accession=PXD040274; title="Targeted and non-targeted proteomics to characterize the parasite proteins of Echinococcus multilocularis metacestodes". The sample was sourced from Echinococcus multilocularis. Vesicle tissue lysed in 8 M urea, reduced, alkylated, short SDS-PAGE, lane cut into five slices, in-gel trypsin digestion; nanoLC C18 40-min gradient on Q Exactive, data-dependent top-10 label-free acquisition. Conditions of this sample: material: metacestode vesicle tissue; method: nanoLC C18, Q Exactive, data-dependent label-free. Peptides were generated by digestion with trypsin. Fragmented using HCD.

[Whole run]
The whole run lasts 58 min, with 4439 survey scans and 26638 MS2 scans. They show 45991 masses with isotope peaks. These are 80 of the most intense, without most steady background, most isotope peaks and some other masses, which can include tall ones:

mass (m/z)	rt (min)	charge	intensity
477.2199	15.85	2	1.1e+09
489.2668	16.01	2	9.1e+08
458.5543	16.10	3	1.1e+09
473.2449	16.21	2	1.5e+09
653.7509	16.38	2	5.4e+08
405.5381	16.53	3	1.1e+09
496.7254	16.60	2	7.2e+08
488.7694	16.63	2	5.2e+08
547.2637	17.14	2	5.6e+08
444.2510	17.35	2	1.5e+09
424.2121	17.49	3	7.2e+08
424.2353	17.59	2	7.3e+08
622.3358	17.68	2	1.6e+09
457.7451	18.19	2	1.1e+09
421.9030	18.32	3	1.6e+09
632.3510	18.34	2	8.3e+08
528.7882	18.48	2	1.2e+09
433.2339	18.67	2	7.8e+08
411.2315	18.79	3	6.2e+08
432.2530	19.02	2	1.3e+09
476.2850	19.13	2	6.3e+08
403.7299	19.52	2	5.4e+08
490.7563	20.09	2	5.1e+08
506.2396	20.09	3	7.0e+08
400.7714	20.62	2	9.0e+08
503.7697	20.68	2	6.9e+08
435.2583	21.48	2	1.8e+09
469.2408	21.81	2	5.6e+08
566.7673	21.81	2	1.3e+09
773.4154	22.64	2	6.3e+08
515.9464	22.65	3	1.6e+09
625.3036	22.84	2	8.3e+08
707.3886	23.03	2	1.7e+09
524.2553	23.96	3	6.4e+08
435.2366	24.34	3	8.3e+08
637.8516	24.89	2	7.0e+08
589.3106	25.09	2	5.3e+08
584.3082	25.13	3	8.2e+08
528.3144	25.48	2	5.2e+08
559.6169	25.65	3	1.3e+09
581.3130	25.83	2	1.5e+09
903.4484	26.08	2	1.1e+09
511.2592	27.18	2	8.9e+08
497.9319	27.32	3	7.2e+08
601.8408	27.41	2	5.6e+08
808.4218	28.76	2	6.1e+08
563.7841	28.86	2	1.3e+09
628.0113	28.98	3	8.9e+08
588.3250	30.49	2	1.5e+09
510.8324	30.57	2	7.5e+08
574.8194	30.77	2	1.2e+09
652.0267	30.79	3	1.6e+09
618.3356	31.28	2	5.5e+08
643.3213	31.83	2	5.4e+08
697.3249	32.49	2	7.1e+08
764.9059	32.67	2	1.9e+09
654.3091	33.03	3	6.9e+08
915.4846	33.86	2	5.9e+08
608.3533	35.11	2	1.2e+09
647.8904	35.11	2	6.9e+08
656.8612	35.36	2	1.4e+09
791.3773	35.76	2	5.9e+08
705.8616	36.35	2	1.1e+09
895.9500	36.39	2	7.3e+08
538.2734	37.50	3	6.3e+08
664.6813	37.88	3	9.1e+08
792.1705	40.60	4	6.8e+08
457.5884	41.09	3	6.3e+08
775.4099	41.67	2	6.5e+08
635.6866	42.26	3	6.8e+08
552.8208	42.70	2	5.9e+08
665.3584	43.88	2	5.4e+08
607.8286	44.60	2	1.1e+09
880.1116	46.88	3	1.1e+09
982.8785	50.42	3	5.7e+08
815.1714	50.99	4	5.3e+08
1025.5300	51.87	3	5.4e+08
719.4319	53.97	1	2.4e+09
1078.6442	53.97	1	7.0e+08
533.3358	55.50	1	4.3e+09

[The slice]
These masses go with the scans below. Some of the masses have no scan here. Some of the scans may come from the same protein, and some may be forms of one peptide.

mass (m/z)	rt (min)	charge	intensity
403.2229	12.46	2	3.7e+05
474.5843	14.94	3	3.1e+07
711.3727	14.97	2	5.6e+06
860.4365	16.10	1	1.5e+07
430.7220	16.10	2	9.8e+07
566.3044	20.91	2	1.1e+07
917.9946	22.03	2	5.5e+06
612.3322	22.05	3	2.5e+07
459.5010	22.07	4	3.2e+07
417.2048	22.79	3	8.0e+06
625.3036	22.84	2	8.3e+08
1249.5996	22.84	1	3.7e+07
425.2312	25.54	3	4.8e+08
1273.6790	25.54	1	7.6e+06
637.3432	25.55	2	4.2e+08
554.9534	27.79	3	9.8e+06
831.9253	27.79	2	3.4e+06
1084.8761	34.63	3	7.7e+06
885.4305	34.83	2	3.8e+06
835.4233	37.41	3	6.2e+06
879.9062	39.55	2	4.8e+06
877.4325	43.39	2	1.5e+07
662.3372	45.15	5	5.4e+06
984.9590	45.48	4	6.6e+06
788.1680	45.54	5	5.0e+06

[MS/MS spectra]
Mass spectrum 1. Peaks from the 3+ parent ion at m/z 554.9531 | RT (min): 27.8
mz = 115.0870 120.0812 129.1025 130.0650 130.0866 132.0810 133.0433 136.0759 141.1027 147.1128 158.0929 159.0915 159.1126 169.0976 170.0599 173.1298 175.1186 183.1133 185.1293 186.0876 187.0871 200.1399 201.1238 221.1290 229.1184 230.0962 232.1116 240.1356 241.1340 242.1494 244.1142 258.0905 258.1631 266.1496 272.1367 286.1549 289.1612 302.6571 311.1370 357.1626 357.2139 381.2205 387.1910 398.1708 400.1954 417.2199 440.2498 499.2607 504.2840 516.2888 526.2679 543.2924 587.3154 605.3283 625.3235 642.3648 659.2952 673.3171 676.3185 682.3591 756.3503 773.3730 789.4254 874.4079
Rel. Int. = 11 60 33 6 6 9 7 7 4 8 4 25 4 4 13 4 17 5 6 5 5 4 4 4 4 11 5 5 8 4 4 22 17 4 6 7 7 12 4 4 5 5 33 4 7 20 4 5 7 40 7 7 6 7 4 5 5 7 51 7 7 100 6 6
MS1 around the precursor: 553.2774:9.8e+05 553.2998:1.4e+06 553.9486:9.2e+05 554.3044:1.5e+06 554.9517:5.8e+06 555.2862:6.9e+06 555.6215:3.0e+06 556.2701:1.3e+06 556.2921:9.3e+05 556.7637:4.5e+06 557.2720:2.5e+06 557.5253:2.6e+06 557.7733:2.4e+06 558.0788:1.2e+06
Peak identities: imm F 120.0812, imm C(cam) 133.0433, y1-NH3 158.0929, imm W 159.0915, y1 175.1186, internal EV-CO 201.1238, internal EV 229.1184, internal PC[+57.0215]-CO 230.0962, internal PC[+57.0215] 258.0905, a2 258.1631, y2-NH3 272.1367, b2 286.1549, y2 289.1612, internal VKE 357.2139, y6 2+ 387.1910, y3-NH3 400.1954, y3 417.2199, y4-NH3 499.2607, internal KEVF 504.2840, y4 516.2888, b4-NH3 526.2679, b4 543.2924, b5 642.3648, y5-NH3 659.2952, y5 676.3185, y6-NH3 756.3503, y6 773.3730, b6 789.4254
Potential peptides: {"WVKEVFTPC[+57.0215]VQNR": "secure, 99%"}
Source protein: Malate dehydrogenase, cytoplasmic (EmuJ_000417100, A0A068Y451)

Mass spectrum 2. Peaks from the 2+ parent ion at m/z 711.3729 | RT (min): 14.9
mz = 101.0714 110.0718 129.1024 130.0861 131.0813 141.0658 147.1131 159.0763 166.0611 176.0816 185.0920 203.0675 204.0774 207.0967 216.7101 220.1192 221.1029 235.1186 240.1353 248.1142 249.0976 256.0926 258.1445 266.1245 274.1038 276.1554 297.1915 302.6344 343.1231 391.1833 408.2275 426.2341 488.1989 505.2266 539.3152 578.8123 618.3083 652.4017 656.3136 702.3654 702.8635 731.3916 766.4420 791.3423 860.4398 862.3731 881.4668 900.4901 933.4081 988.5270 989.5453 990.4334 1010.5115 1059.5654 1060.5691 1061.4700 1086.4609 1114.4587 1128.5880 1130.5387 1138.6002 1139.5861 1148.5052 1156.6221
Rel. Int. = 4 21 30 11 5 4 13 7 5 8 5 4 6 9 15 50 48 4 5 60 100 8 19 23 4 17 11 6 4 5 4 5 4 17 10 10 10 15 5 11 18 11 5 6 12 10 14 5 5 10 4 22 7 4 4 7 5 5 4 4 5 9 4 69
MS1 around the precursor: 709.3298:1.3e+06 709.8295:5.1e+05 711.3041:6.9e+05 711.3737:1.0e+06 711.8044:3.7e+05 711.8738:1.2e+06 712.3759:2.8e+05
Peak identities: a1 101.0714, imm H 110.0718, y1-H2O 129.1024, y1-NH3 130.0861, y1 147.1131, internal HP 235.1186, b2-H2O 248.1142, b2-NH3 249.0976, y2-H2O 258.1445, b2 266.1245, y2 276.1554, internal PAK 297.1915, y3 391.1833, internal PAKE 426.2341, y4-NH3 488.1989, y4 505.2266, internal PAKEL 539.3152, y10 2+ 578.8123, y5 618.3083, internal PAKELI 652.4017, precursor-H2O 2+ 702.3654, precursor-NH3 2+ 702.8635, y6 731.3916, y7 860.4398, b8-NH3 900.4901, y8 988.5270, y9 1059.5654, y9 M+1 1060.5691, b10-H2O 1128.5880, y10-H2O 1138.6002, y10-NH3 1139.5861, y10 1156.6221
Potential peptides: {"QHPAKELINDEK": "secure, 99%"}
Source protein: Malate dehydrogenase, cytoplasmic (EmuJ_000417100, A0A068Y451)

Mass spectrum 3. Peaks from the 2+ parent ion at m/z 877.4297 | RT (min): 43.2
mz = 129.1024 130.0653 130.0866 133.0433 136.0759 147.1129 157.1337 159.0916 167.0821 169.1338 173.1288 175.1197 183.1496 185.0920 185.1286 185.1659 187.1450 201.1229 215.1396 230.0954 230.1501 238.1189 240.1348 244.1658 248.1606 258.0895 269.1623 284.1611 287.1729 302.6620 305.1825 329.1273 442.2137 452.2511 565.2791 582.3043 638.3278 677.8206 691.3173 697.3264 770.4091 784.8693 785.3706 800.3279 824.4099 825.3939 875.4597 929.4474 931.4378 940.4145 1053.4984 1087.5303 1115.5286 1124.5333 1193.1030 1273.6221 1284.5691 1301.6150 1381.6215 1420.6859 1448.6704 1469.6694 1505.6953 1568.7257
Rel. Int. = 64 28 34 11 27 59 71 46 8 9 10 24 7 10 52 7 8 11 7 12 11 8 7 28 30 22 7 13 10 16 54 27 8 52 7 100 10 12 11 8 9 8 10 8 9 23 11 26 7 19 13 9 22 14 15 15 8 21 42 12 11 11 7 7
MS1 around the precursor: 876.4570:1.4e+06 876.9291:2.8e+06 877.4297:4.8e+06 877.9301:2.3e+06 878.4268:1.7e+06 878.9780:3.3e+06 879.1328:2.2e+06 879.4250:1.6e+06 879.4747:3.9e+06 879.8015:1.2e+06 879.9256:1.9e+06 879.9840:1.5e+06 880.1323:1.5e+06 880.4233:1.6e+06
Peak identities: y1-H2O 129.1024, y1-NH3 130.0866, y1 147.1129, a2 157.1337, imm W 159.0916, b2 185.1286, y2-H2O 230.1501, y2 248.1606, y3-H2O 287.1729, y3 305.1825, y4 452.2511, y5 638.3278, y10 2+ 677.8206, y12 2+ 784.8693, y12 2+ M+1 785.3706, y6 824.4099, b8 929.4474, a9 1087.5303, b9 1115.5286, a10 1273.6221, b10-NH3 1284.5691, b10 1301.6150, a11 1420.6859, b11 1448.6704, y11 1469.6694, b12 1505.6953, y12 1568.7257
Potential peptides: {"AIVDQMRDWWFGTK picked at isotope +1": "secure, 99%"}
Source protein: Malate dehydrogenase, cytoplasmic (EmuJ_000417100, A0A068Y451)

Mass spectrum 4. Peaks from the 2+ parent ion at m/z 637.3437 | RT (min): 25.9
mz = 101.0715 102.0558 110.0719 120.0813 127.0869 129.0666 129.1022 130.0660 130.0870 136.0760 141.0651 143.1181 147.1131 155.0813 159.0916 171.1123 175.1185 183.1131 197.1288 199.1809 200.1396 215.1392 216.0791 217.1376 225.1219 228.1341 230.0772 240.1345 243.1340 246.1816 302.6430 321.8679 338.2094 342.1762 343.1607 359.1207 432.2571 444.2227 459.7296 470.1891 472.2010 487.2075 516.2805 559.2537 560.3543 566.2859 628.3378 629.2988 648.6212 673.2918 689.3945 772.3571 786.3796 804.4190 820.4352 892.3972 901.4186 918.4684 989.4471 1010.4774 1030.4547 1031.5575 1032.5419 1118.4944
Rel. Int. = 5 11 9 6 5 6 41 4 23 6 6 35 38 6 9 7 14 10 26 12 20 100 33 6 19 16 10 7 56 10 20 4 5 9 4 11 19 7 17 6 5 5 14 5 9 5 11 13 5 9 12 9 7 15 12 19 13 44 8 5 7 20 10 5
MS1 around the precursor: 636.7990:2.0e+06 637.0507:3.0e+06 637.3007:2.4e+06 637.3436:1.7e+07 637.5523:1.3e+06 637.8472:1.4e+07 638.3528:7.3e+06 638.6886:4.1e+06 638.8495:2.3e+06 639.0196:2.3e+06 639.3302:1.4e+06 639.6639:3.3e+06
Peak identities: a1 102.0558, y1-H2O 129.1022, y1-NH3 130.0870, y1 147.1131, imm W 159.0916, internal IN-CO 200.1396, a2 215.1392, b2-H2O 225.1219, internal IN 228.1341, internal ND 230.0772, b2 243.1340, y2 246.1816, b3-H2O 338.2094, internal IND 343.1607, internal NDE 359.1207, y3 432.2571, internal EKW 444.2227, internal INDE 472.2010, y8 2+ 516.2805, internal DEKW 559.2537, y4 560.3543, precursor-H2O 2+ 628.3378, y5 689.3945, y6 804.4190, y7 918.4684, y8 1031.5575
Potential peptides: {"ELINDEKWVK": "secure, 99%"}
Source protein: Malate dehydrogenase, cytoplasmic (EmuJ_000417100, A0A068Y451)

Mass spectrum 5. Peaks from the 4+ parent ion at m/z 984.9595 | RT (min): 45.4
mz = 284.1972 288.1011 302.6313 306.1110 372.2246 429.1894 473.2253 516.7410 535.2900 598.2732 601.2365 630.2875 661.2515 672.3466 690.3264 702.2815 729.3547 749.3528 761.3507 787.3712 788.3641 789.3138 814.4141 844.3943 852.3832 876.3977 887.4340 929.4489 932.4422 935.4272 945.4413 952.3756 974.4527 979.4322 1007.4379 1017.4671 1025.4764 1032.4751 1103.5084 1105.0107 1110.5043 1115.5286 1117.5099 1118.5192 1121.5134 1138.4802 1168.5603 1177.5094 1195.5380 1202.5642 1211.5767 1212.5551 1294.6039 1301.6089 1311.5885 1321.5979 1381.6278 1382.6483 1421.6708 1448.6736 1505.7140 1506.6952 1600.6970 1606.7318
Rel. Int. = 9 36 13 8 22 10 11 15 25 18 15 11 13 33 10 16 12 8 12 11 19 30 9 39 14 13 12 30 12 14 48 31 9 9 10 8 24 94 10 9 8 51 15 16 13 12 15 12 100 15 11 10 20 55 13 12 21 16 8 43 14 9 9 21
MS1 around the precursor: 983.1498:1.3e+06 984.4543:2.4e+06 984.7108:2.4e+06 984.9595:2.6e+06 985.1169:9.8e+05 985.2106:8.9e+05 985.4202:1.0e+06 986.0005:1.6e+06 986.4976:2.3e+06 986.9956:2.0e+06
Peak identities: b3 284.1972, internal SMS-H2O 288.1011, internal SMS 306.1110, y4 372.2246, internal HYGA 429.1894, y9 2+ 473.2253, y10 2+ 516.7410, y5 535.2900, y11 2+ 598.2732, y6 672.3466, y7 787.3712, b7 814.4141, y8 844.3943, b8 929.4489, b15 2+ 932.4422, y9 945.4413, b17 2+ 1025.4764, y10 1032.4751, b9 1115.5286, b18 2+ 1118.5192, y11 1195.5380, b20-H2O 2+ 1202.5642, b20 2+ 1211.5767, y12 1294.6039, b10 1301.6089, b22-H2O 2+ 1311.5885, y13 1381.6278, b11 1448.6736, b12 1505.7140, b13 1606.7318
Potential peptides: {"AIVDQMRDWWFGTKEGEWVSMSVYSTGDHYGAPK picked at isotope +3": "secure, 99%"}
Source protein: Malate dehydrogenase, cytoplasmic (EmuJ_000417100, A0A068Y451)

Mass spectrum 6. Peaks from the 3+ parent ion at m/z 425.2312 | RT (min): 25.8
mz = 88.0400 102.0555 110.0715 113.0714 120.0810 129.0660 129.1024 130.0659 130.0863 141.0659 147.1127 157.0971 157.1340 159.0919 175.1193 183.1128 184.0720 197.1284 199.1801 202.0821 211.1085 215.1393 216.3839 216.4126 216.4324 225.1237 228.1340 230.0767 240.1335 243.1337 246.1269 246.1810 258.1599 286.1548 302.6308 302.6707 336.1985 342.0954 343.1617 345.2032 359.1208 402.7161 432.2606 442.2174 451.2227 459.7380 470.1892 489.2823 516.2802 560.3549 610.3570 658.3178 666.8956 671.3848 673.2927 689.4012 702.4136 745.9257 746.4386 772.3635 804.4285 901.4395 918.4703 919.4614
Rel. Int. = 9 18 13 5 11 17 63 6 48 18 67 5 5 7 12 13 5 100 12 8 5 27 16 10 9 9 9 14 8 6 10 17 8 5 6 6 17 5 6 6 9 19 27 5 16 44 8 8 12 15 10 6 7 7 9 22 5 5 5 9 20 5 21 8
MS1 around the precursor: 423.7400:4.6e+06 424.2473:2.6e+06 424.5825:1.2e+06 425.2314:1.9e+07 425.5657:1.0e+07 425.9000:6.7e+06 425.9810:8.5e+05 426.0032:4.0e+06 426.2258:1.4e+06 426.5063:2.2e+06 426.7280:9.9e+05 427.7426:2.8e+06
Same neutral mass as scan 4, at another charge and at about the same time. The peaks in common include scan 4's y1, y2, y3, y4, y5, y6, y7 and y8 2+.
Peak identities: imm D 88.0400, a1 102.0555, y1-H2O 129.1024, y1-NH3 130.0863, y1 147.1127, imm W 159.0919, internal ND-CO 202.0821, a2 215.1393, b2-H2O 225.1237, internal IN 228.1340, internal ND 230.0767, b2 243.1337, y2 246.1810, internal WV-CO 258.1599, internal WV 286.1548, y5-H2O 2+ 336.1985, internal IND 343.1617, y5 2+ 345.2032, internal NDE 359.1208, y6 2+ 402.7161, y3 432.2606, y7-NH3 2+ 451.2227, y7 2+ 459.7380, y8 2+ 516.2802, y4 560.3549, y5-H2O 671.3848, y5 689.4012, y6 804.4285, y7-NH3 901.4395, y7 918.4703
Potential peptides: {"ELINDEKWVK": "secure, 99%"}
Source protein: Malate dehydrogenase, cytoplasmic (EmuJ_000417100, A0A068Y451)

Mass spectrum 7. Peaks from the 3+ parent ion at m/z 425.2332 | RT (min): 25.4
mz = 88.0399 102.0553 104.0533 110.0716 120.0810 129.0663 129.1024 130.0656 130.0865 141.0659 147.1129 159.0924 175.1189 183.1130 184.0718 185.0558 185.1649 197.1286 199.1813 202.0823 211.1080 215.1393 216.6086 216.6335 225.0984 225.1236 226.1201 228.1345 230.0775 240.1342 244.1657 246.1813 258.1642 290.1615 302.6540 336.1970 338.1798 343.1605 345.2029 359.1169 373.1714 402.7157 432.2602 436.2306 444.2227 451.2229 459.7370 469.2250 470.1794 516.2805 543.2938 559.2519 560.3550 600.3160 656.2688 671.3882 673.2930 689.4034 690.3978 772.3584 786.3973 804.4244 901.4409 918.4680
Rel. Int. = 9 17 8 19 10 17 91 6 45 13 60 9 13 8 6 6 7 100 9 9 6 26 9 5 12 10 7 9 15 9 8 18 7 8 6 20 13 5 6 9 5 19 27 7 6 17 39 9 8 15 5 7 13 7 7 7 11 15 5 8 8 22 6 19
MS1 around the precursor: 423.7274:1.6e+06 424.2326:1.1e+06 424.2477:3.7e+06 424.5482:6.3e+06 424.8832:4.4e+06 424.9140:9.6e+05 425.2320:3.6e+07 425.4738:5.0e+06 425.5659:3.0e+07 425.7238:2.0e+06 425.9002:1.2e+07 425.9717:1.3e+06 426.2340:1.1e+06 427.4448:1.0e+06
The same neutral mass as scan 4, at another charge and at about the same time. The peaks in common include scan 4's y1, y2, y3, y4, y5, y6, y7 and y8 2+.
Peak identities: imm D 88.0399, a1 102.0553, y1-H2O 129.1024, y1-NH3 130.0865, y1 147.1129, imm W 159.0924, internal ND-CO 202.0823, a2 215.1393, y3 2+ 216.6335, b2-H2O 225.1236, internal IN 228.1345, internal ND 230.0775, y2 246.1813, y5-H2O 2+ 336.1970, internal IND 343.1605, y5 2+ 345.2029, internal NDE 359.1169, internal DEK 373.1714, y6 2+ 402.7157, y3 432.2602, internal EKW 444.2227, y7-NH3 2+ 451.2229, y7 2+ 459.7370, y8 2+ 516.2805, internal EKWV 543.2938, internal DEKW 559.2519, y4 560.3550, y5-H2O 671.3882, y5 689.4034, y6 804.4244, y7-NH3 901.4409, y7 918.4680
Potential peptides: {"ELINDEKWVK": "secure, 99%"}
Source protein: Malate dehydrogenase, cytoplasmic (EmuJ_000417100, A0A068Y451)

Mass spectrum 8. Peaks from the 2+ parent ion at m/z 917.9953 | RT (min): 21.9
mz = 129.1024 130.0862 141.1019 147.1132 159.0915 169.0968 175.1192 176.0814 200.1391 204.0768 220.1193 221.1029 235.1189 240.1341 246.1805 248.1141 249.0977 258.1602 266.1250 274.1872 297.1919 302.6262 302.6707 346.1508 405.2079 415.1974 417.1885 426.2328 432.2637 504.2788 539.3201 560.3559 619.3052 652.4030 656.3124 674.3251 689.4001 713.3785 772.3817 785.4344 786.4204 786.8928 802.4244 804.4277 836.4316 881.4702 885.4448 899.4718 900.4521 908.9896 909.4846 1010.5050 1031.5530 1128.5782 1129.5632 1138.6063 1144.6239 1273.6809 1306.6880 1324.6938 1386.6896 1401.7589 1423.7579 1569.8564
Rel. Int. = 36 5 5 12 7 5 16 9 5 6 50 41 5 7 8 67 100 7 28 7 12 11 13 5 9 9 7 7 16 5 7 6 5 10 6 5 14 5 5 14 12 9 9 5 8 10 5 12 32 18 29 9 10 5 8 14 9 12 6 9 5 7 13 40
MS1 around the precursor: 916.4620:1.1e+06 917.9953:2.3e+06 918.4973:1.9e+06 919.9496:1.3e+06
Against scan 2, the neutral mass is about 413.24 Da heavier. Recurring here: scan 2's b2 and y1. Shifted by that mass: that scan's y2 to 689.4001 (y5 here), y6 to 1144.6239 (y9 here), y7 to 1273.6809 (y10 here), y8 to 1401.7589 (y11 here), y10 to 1569.8564 (y13 here).
Peak identities: y1-H2O 129.1024, y1-NH3 130.0862, internal PA-CO 141.1019, y1 147.1132, imm W 159.0915, internal PA 169.0968, internal AK 200.1391, internal HP 235.1189, y2 246.1805, b2-H2O 248.1141, b2-NH3 249.0977, b2 266.1250, internal PAK 297.1919, b3-NH3 346.1508, b4-NH3 417.1885, internal PAKE 426.2328, y3 432.2637, internal PAKEL 539.3201, y4 560.3559, internal PAKELI 652.4030, b6-NH3 674.3251, y5 689.4001, y13 2+ 785.4344, b7-H2O 786.4204, b13-NH3 2+ 786.8928, b7 804.4277, b14-NH3 2+ 836.4316, y7-H2O 900.4521, precursor-H2O 2+ 908.9896, precursor-NH3 2+ 909.4846, b9 1031.5530, b10-H2O 1128.5782, b10-NH3 1129.5632, y9 1144.6239, y10 1273.6809, b12-NH3 1386.6896, y11 1401.7589, y13 1569.8564
Potential peptides: {"QHPAKELINDEKWVK": "secure, 99%"}
Source protein: Malate dehydrogenase, cytoplasmic (EmuJ_000417100, A0A068Y451)

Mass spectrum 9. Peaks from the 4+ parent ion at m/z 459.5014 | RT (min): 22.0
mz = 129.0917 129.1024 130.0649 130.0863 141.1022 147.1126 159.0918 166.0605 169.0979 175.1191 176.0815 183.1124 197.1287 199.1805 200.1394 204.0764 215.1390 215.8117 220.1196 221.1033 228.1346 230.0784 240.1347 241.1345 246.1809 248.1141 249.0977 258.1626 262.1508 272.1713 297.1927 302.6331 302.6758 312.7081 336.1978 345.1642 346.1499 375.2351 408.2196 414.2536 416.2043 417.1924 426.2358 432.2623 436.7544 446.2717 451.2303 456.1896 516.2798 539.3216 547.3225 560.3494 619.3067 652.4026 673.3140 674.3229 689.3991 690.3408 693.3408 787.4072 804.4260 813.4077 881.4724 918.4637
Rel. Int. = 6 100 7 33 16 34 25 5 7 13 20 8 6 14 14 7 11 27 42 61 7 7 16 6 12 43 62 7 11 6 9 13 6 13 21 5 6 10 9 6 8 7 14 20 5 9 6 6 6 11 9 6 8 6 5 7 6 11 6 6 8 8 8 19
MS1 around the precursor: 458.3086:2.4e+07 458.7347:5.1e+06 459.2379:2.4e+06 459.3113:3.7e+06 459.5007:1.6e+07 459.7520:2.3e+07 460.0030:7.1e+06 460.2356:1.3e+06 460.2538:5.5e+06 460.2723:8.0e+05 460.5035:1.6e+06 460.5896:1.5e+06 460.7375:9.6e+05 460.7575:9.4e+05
The same neutral mass as scan 8, at another charge and at about the same time. Recurring here: scan 8's b7, y1, y2, y3, y4 and y5.
Peak identities: y1-H2O 129.1024, y1-NH3 130.0863, y1 147.1126, imm W 159.0918, y2 246.1809, b2-H2O 248.1141, b2-NH3 249.0977, y4-NH3 2+ 272.1713, internal PAK 297.1927, y5-H2O 2+ 336.1978, b3-H2O 345.1642, b3-NH3 346.1499, b4-H2O 416.2043, b4-NH3 417.1924, internal PAKE 426.2358, y3 432.2623, y7-NH3 2+ 451.2303, b9 2+ 516.2798, y4 560.3494, internal PAKELI 652.4026, b6-NH3 674.3229, y5 689.3991, b7-NH3 787.4072, b7 804.4260, y7 918.4637
Potential peptides: {"QHPAKELINDEKWVK": "secure, 99%"}
Source protein: Malate dehydrogenase, cytoplasmic (EmuJ_000417100, A0A068Y451)

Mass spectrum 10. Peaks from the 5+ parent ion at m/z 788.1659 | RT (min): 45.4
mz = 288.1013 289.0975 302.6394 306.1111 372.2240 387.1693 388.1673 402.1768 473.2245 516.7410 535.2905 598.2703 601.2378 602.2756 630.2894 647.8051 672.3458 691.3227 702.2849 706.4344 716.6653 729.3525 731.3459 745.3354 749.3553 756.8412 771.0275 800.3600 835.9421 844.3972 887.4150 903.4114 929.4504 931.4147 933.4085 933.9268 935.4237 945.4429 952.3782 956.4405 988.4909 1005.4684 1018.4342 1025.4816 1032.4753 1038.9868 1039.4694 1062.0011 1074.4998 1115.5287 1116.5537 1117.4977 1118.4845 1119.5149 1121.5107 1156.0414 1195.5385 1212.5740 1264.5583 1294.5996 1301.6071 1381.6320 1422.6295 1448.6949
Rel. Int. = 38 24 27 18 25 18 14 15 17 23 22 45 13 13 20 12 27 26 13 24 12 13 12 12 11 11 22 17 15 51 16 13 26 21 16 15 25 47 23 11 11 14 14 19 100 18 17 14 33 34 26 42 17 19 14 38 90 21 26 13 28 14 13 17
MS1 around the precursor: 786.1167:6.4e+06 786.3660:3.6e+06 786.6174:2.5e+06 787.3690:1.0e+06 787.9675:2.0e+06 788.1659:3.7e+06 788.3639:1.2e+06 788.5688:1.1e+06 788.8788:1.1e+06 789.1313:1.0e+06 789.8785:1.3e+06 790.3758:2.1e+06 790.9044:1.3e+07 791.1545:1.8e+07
Peak identities: internal SMS-H2O 288.1013, internal SMS 306.1111, y4 372.2240, y9 2+ 473.2245, y10 2+ 516.7410, y5 535.2905, y11 2+ 598.2703, y12 2+ 647.8051, y6 672.3458, y13 2+ 691.3227, y14 2+ 756.8412, y15 2+ 800.3600, y8 844.3972, b8 929.4504, y17-H2O 2+ 933.9268, y9 945.4429, b17 2+ 1025.4816, y10 1032.4753, b9 1115.5287, y11 1195.5385, y12 1294.5996, b10 1301.6071, y13 1381.6320
Potential peptides: {"AIVDQMRDWWFGTKEGEWVSMSVYSTGDHYGAPK picked at isotope +3": "probable, 90%"}
Source protein: Malate dehydrogenase, cytoplasmic (EmuJ_000417100, A0A068Y451)

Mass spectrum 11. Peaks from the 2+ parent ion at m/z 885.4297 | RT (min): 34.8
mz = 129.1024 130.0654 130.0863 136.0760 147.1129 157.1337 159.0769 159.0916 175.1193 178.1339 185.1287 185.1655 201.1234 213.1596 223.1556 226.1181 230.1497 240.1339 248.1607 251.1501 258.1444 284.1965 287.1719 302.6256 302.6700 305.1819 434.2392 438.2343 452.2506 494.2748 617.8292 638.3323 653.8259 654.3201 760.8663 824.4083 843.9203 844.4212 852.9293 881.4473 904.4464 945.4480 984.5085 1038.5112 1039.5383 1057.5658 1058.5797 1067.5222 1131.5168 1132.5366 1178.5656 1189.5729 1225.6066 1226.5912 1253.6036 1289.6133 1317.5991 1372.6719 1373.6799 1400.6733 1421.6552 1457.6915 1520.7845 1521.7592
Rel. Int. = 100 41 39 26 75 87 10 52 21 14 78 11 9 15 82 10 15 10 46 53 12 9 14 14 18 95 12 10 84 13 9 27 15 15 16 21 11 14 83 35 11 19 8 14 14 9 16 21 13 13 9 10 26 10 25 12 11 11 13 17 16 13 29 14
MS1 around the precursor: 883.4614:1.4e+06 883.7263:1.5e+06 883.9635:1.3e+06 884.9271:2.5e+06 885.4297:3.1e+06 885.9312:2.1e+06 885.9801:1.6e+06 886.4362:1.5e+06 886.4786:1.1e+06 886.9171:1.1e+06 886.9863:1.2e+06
Peak identities: y1-H2O 129.1024, y1-NH3 130.0863, y1 147.1129, a2 157.1337, internal GT 159.0769, imm W 159.0916, b2 185.1287, internal IV-CO 185.1655, internal IV 213.1596, y2-H2O 230.1497, y2 248.1607, b3 284.1965, y3-H2O 287.1719, y3 305.1819, y4-H2O 434.2392, y4 452.2506, y5 638.3323, y6 824.4083, precursor-CH4SO 2+ 852.9293, b8-CH4SO 881.4473, b8 945.4480, b9-CH4SO 1067.5222, b9 1131.5168, b10-CH4SO 1253.6036, a10 1289.6133, b10 1317.5991, b11-CH4SO 1400.6733, y11-CH4SO 1421.6552, b12-CH4SO 1457.6915
Potential peptides: {"AIVDQM[+15.9949]RDWWFGTK picked at isotope +1": "secure, 99%"}
Source protein: Malate dehydrogenase, cytoplasmic (EmuJ_000417100, A0A068Y451)

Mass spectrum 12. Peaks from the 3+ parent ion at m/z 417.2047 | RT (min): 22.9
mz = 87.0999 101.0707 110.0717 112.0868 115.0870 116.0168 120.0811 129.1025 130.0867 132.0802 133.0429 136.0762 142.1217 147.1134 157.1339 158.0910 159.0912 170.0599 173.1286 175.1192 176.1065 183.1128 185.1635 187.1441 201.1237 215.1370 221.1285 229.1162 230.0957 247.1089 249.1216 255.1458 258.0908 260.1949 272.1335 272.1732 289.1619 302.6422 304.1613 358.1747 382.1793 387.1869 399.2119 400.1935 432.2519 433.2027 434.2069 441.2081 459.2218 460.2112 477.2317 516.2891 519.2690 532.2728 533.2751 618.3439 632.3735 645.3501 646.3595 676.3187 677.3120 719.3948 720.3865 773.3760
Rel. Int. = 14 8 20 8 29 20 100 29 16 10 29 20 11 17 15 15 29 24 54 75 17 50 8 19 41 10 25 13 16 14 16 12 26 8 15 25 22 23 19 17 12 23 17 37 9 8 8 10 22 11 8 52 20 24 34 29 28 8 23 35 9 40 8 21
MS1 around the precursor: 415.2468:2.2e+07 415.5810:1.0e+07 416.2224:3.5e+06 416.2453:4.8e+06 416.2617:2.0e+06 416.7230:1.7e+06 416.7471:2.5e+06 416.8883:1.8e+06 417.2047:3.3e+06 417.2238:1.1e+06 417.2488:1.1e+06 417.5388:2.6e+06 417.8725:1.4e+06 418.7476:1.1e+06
Compared with scan 1, this peptide measures about 413.25 Da lighter. Recurring here: scan 1's y1, y2, y4, y5, y6 and y6 2+. Moved by the same mass: scan 1's b5 to 229.1162 (b2 here).
Peak identities: imm Q 101.0707, imm R-NH3 112.0868, imm F 120.0811, imm C(cam) 133.0429, y1-NH3 158.0910, y1 175.1192, a2 201.1237, b2 229.1162, y2-NH3 272.1335, y2 289.1619, b3-H2O 358.1747, y6 2+ 387.1869, y3-H2O 399.2119, y3-NH3 400.1935, b4-H2O 459.2218, b4 477.2317, y4 516.2891, y5 676.3187, y6 773.3760
Potential peptides: {"EVFTPC[+57.0215]VQNR": "secure, 99%"}
Source protein: Malate dehydrogenase, cytoplasmic (EmuJ_000417100, A0A068Y451)

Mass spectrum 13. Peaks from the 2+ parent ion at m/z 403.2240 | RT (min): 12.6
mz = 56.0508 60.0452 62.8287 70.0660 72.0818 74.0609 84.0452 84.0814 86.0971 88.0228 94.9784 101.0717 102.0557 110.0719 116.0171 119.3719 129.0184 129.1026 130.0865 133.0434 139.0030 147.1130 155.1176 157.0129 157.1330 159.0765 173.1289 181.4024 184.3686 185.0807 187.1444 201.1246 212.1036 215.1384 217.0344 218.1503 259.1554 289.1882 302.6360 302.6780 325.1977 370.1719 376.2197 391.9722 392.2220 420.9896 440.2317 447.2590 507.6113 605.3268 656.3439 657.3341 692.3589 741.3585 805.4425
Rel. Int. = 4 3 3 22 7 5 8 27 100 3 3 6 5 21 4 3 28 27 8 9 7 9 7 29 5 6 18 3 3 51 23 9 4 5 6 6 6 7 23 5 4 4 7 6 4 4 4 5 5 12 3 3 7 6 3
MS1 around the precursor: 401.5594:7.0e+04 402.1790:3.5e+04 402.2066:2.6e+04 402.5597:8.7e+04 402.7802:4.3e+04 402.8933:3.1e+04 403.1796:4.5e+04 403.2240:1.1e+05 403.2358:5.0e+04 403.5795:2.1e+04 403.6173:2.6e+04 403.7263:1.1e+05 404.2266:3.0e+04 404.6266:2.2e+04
Peak identities: imm S 60.0452, imm K-NH3 84.0814, imm L/I 86.0971, y1-H2O 129.1026, y1-NH3 130.0865, y1 147.1130, a2 173.1289, b2 201.1246, y2 218.1503, y3 289.1882, y4 376.2197, y5 447.2590, y7 605.3268, y8 692.3589, precursor 805.4425
Potential peptides: {"LSSAASAAK": "secure, 99%"}
Source protein: Malate dehydrogenase, cytoplasmic (EmuJ_000417100, A0A068Y451)

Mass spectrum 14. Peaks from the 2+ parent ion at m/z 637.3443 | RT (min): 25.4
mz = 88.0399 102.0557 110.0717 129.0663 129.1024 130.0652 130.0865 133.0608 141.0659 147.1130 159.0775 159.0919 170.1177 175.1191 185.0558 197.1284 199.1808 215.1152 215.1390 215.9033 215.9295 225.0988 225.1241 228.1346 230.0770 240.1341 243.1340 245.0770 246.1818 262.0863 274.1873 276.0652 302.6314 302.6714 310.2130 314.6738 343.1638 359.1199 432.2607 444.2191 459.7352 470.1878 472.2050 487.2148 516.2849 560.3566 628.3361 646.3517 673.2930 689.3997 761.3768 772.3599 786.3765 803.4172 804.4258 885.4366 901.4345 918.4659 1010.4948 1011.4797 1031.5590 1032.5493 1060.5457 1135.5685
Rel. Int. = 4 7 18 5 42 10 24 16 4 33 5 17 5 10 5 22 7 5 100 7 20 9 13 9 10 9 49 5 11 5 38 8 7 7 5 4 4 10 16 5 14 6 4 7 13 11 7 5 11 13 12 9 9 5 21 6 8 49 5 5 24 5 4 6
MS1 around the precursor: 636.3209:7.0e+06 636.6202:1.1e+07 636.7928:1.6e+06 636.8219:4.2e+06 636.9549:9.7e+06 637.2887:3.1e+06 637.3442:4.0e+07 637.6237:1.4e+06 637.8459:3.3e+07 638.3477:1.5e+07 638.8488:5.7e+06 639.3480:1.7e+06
Same precursor as scan 4 and at about the same time. Recurring here: scan 4's y2, y3, y4, y5, y6, y7, y8 and y8 2+.
Peak identities: imm D 88.0399, a1 102.0557, y1-H2O 129.1024, y1-NH3 130.0865, y1 147.1130, imm W 159.0919, a2 215.1390, b2-H2O 225.1241, internal IN 228.1346, internal ND 230.0770, b2 243.1340, internal DE 245.0770, y2 246.1818, internal IND 343.1638, internal NDE 359.1199, y3 432.2607, y7 2+ 459.7352, internal INDE 472.2050, internal NDEK 487.2148, y8 2+ 516.2849, y4 560.3566, precursor-H2O 2+ 628.3361, y5 689.3997, y6 804.4258, y7-NH3 901.4345, y7 918.4659, b8-H2O 1010.4948, b8-NH3 1011.4797, y8 1031.5590
Potential peptides: {"ELINDEKWVK": "secure, 99%"}
Source protein: Malate dehydrogenase, cytoplasmic (EmuJ_000417100, A0A068Y451)

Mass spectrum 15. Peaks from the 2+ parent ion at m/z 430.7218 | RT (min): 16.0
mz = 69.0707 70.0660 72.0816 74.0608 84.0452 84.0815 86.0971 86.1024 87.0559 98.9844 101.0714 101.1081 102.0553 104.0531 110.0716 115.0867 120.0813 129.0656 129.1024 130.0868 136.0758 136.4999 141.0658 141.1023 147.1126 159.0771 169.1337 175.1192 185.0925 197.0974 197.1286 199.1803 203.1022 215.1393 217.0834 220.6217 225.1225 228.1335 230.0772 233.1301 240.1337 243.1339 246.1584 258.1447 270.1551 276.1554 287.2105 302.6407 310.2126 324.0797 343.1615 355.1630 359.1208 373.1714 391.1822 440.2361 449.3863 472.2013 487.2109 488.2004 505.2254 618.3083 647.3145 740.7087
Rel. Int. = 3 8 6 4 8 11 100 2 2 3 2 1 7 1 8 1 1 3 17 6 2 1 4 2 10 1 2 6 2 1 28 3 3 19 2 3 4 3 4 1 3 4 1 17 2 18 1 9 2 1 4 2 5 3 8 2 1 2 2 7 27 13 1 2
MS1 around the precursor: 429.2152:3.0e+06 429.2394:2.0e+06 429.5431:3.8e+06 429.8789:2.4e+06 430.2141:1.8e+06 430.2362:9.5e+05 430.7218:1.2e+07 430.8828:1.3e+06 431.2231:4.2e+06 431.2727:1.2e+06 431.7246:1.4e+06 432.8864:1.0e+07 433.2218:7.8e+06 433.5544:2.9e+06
Against scan 6, this peptide measures about 413.24 Da lighter. Shared peaks include that scan's b2 and y1. Moved by the same mass: that scan's y5 to 276.1554 (y2 here), y6 to 391.1822 (y3 here), y7 to 505.2254 (y4 here).
Peak identities: imm E-H2O 84.0452, imm K-NH3 84.0815, imm L/I 86.0971, imm N 87.0559, imm K 101.1081, a1 102.0553, y1-H2O 129.1024, y1-NH3 130.0868, y1 147.1126, a2 215.1393, b2-H2O 225.1225, internal IN 228.1335, internal ND 230.0772, b2 243.1339, y2-H2O 258.1447, y2 276.1554, internal IND 343.1615, internal NDE 359.1208, y3-H2O 373.1714, y3 391.1822, internal INDE 472.2013, y4-H2O 487.2109, y4-NH3 488.2004, y4 505.2254, y5 618.3083
Potential peptides: {"ELINDEK": "secure, 99%"}
Source protein: Malate dehydrogenase, cytoplasmic (EmuJ_000417100, A0A068Y451)

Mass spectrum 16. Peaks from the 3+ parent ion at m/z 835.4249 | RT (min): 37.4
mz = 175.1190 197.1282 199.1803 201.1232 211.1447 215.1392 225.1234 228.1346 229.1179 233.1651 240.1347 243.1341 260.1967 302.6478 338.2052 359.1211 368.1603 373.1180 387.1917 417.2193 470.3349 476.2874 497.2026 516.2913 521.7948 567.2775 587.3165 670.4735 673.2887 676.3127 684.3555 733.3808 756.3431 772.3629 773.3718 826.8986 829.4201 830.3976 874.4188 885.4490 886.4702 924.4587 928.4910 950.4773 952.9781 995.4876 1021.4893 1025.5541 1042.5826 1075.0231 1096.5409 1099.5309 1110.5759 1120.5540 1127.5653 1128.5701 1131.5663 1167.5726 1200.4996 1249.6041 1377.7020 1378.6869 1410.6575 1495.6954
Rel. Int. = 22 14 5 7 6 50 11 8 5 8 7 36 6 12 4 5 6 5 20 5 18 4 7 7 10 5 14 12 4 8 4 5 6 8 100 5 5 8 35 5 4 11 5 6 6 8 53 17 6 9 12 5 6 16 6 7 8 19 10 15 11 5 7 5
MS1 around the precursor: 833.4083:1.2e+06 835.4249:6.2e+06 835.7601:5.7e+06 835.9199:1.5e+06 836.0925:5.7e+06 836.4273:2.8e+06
Against scan 1, this peptide measures about 841.42 Da heavier. The peaks in common include scan 1's y1, y3, y4, y5, y6 and y6 2+. Moved by the same mass: that scan's b2 to 1127.5653 (b9 here).
Peak identities: y1 175.1190, internal EV-CO 201.1232, a2 215.1392, b2-H2O 225.1234, internal IN 228.1346, internal EV 229.1179, b2 243.1341, b3-H2O 338.2052, internal NDE 359.1211, y6 2+ 387.1917, y3 417.2193, y4 516.2913, b5-H2O 567.2775, y5 676.3127, b11-NH3 2+ 684.3555, b12-H2O 2+ 733.3808, y6-NH3 756.3431, y6 773.3718, precursor-H2O 3+ 829.4201, y7 874.4188, y8 1021.4893, y17 2+ 1075.0231, b18-H2O 2+ 1099.5309, y9 1120.5540, b9 1127.5653, b9 M+1 1128.5701, y18 2+ 1131.5663, y10 1249.6041, y11 1377.7020
Potential peptides: {"ELINDEKWVKEVFTPC[+57.0215]VQNR": "secure, 99%"}
Source protein: Malate dehydrogenase, cytoplasmic (EmuJ_000417100, A0A068Y451)

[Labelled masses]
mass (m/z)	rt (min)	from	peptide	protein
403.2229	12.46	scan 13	LSSAASAAK	Malate dehydrogenase, cytoplasmic (A0A068Y451)
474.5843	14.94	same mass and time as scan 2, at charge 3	QHPAKELINDEK	Malate dehydrogenase, cytoplasmic (A0A068Y451)
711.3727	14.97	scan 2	QHPAKELINDEK	Malate dehydrogenase, cytoplasmic (A0A068Y451)
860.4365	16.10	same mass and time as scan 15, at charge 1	ELINDEK	Malate dehydrogenase, cytoplasmic (A0A068Y451)
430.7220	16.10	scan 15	ELINDEK	Malate dehydrogenase, cytoplasmic (A0A068Y451)
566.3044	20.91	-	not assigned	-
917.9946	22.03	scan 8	QHPAKELINDEKWVK	Malate dehydrogenase, cytoplasmic (A0A068Y451)
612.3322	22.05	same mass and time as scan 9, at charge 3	QHPAKELINDEKWVK	Malate dehydrogenase, cytoplasmic (A0A068Y451)
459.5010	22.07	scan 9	QHPAKELINDEKWVK	Malate dehydrogenase, cytoplasmic (A0A068Y451)
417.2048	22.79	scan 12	EVFTPC[+57.0215]VQNR	Malate dehydrogenase, cytoplasmic (A0A068Y451)
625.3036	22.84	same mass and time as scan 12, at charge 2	EVFTPC[+57.0215]VQNR	Malate dehydrogenase, cytoplasmic (A0A068Y451)
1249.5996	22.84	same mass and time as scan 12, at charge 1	EVFTPC[+57.0215]VQNR	Malate dehydrogenase, cytoplasmic (A0A068Y451)
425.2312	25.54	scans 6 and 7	ELINDEKWVK	Malate dehydrogenase, cytoplasmic (A0A068Y451)
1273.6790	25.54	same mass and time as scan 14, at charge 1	ELINDEKWVK	Malate dehydrogenase, cytoplasmic (A0A068Y451)
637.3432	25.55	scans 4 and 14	ELINDEKWVK	Malate dehydrogenase, cytoplasmic (A0A068Y451)
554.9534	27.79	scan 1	WVKEVFTPC[+57.0215]VQNR	Malate dehydrogenase, cytoplasmic (A0A068Y451)
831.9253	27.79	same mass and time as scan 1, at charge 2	WVKEVFTPC[+57.0215]VQNR	Malate dehydrogenase, cytoplasmic (A0A068Y451)
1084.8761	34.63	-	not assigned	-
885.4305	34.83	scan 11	AIVDQM[+15.9949]RDWWFGTK picked at isotope +1	Malate dehydrogenase, cytoplasmic (A0A068Y451)
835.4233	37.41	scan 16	ELINDEKWVKEVFTPC[+57.0215]VQNR	Malate dehydrogenase, cytoplasmic (A0A068Y451)
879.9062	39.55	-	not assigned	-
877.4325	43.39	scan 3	AIVDQMRDWWFGTK picked at isotope +1	Malate dehydrogenase, cytoplasmic (A0A068Y451)
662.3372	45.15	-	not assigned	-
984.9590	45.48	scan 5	AIVDQMRDWWFGTKEGEWVSMSVYSTGDHYGAPK picked at isotope +3	Malate dehydrogenase, cytoplasmic (A0A068Y451)
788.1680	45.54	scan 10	AIVDQMRDWWFGTKEGEWVSMSVYSTGDHYGAPK picked at isotope +3	Malate dehydrogenase, cytoplasmic (A0A068Y451)

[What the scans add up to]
- Scans 1, 2, 3, 4, 5, 6, 7, 8, 9, 10, 11, 12, 13, 14, 15 and 16: 10 peptides of Malate dehydrogenase, cytoplasmic (EmuJ_000417100, A0A068Y451). These scans cover residues 206-230 and 240-282 of its 332 residues.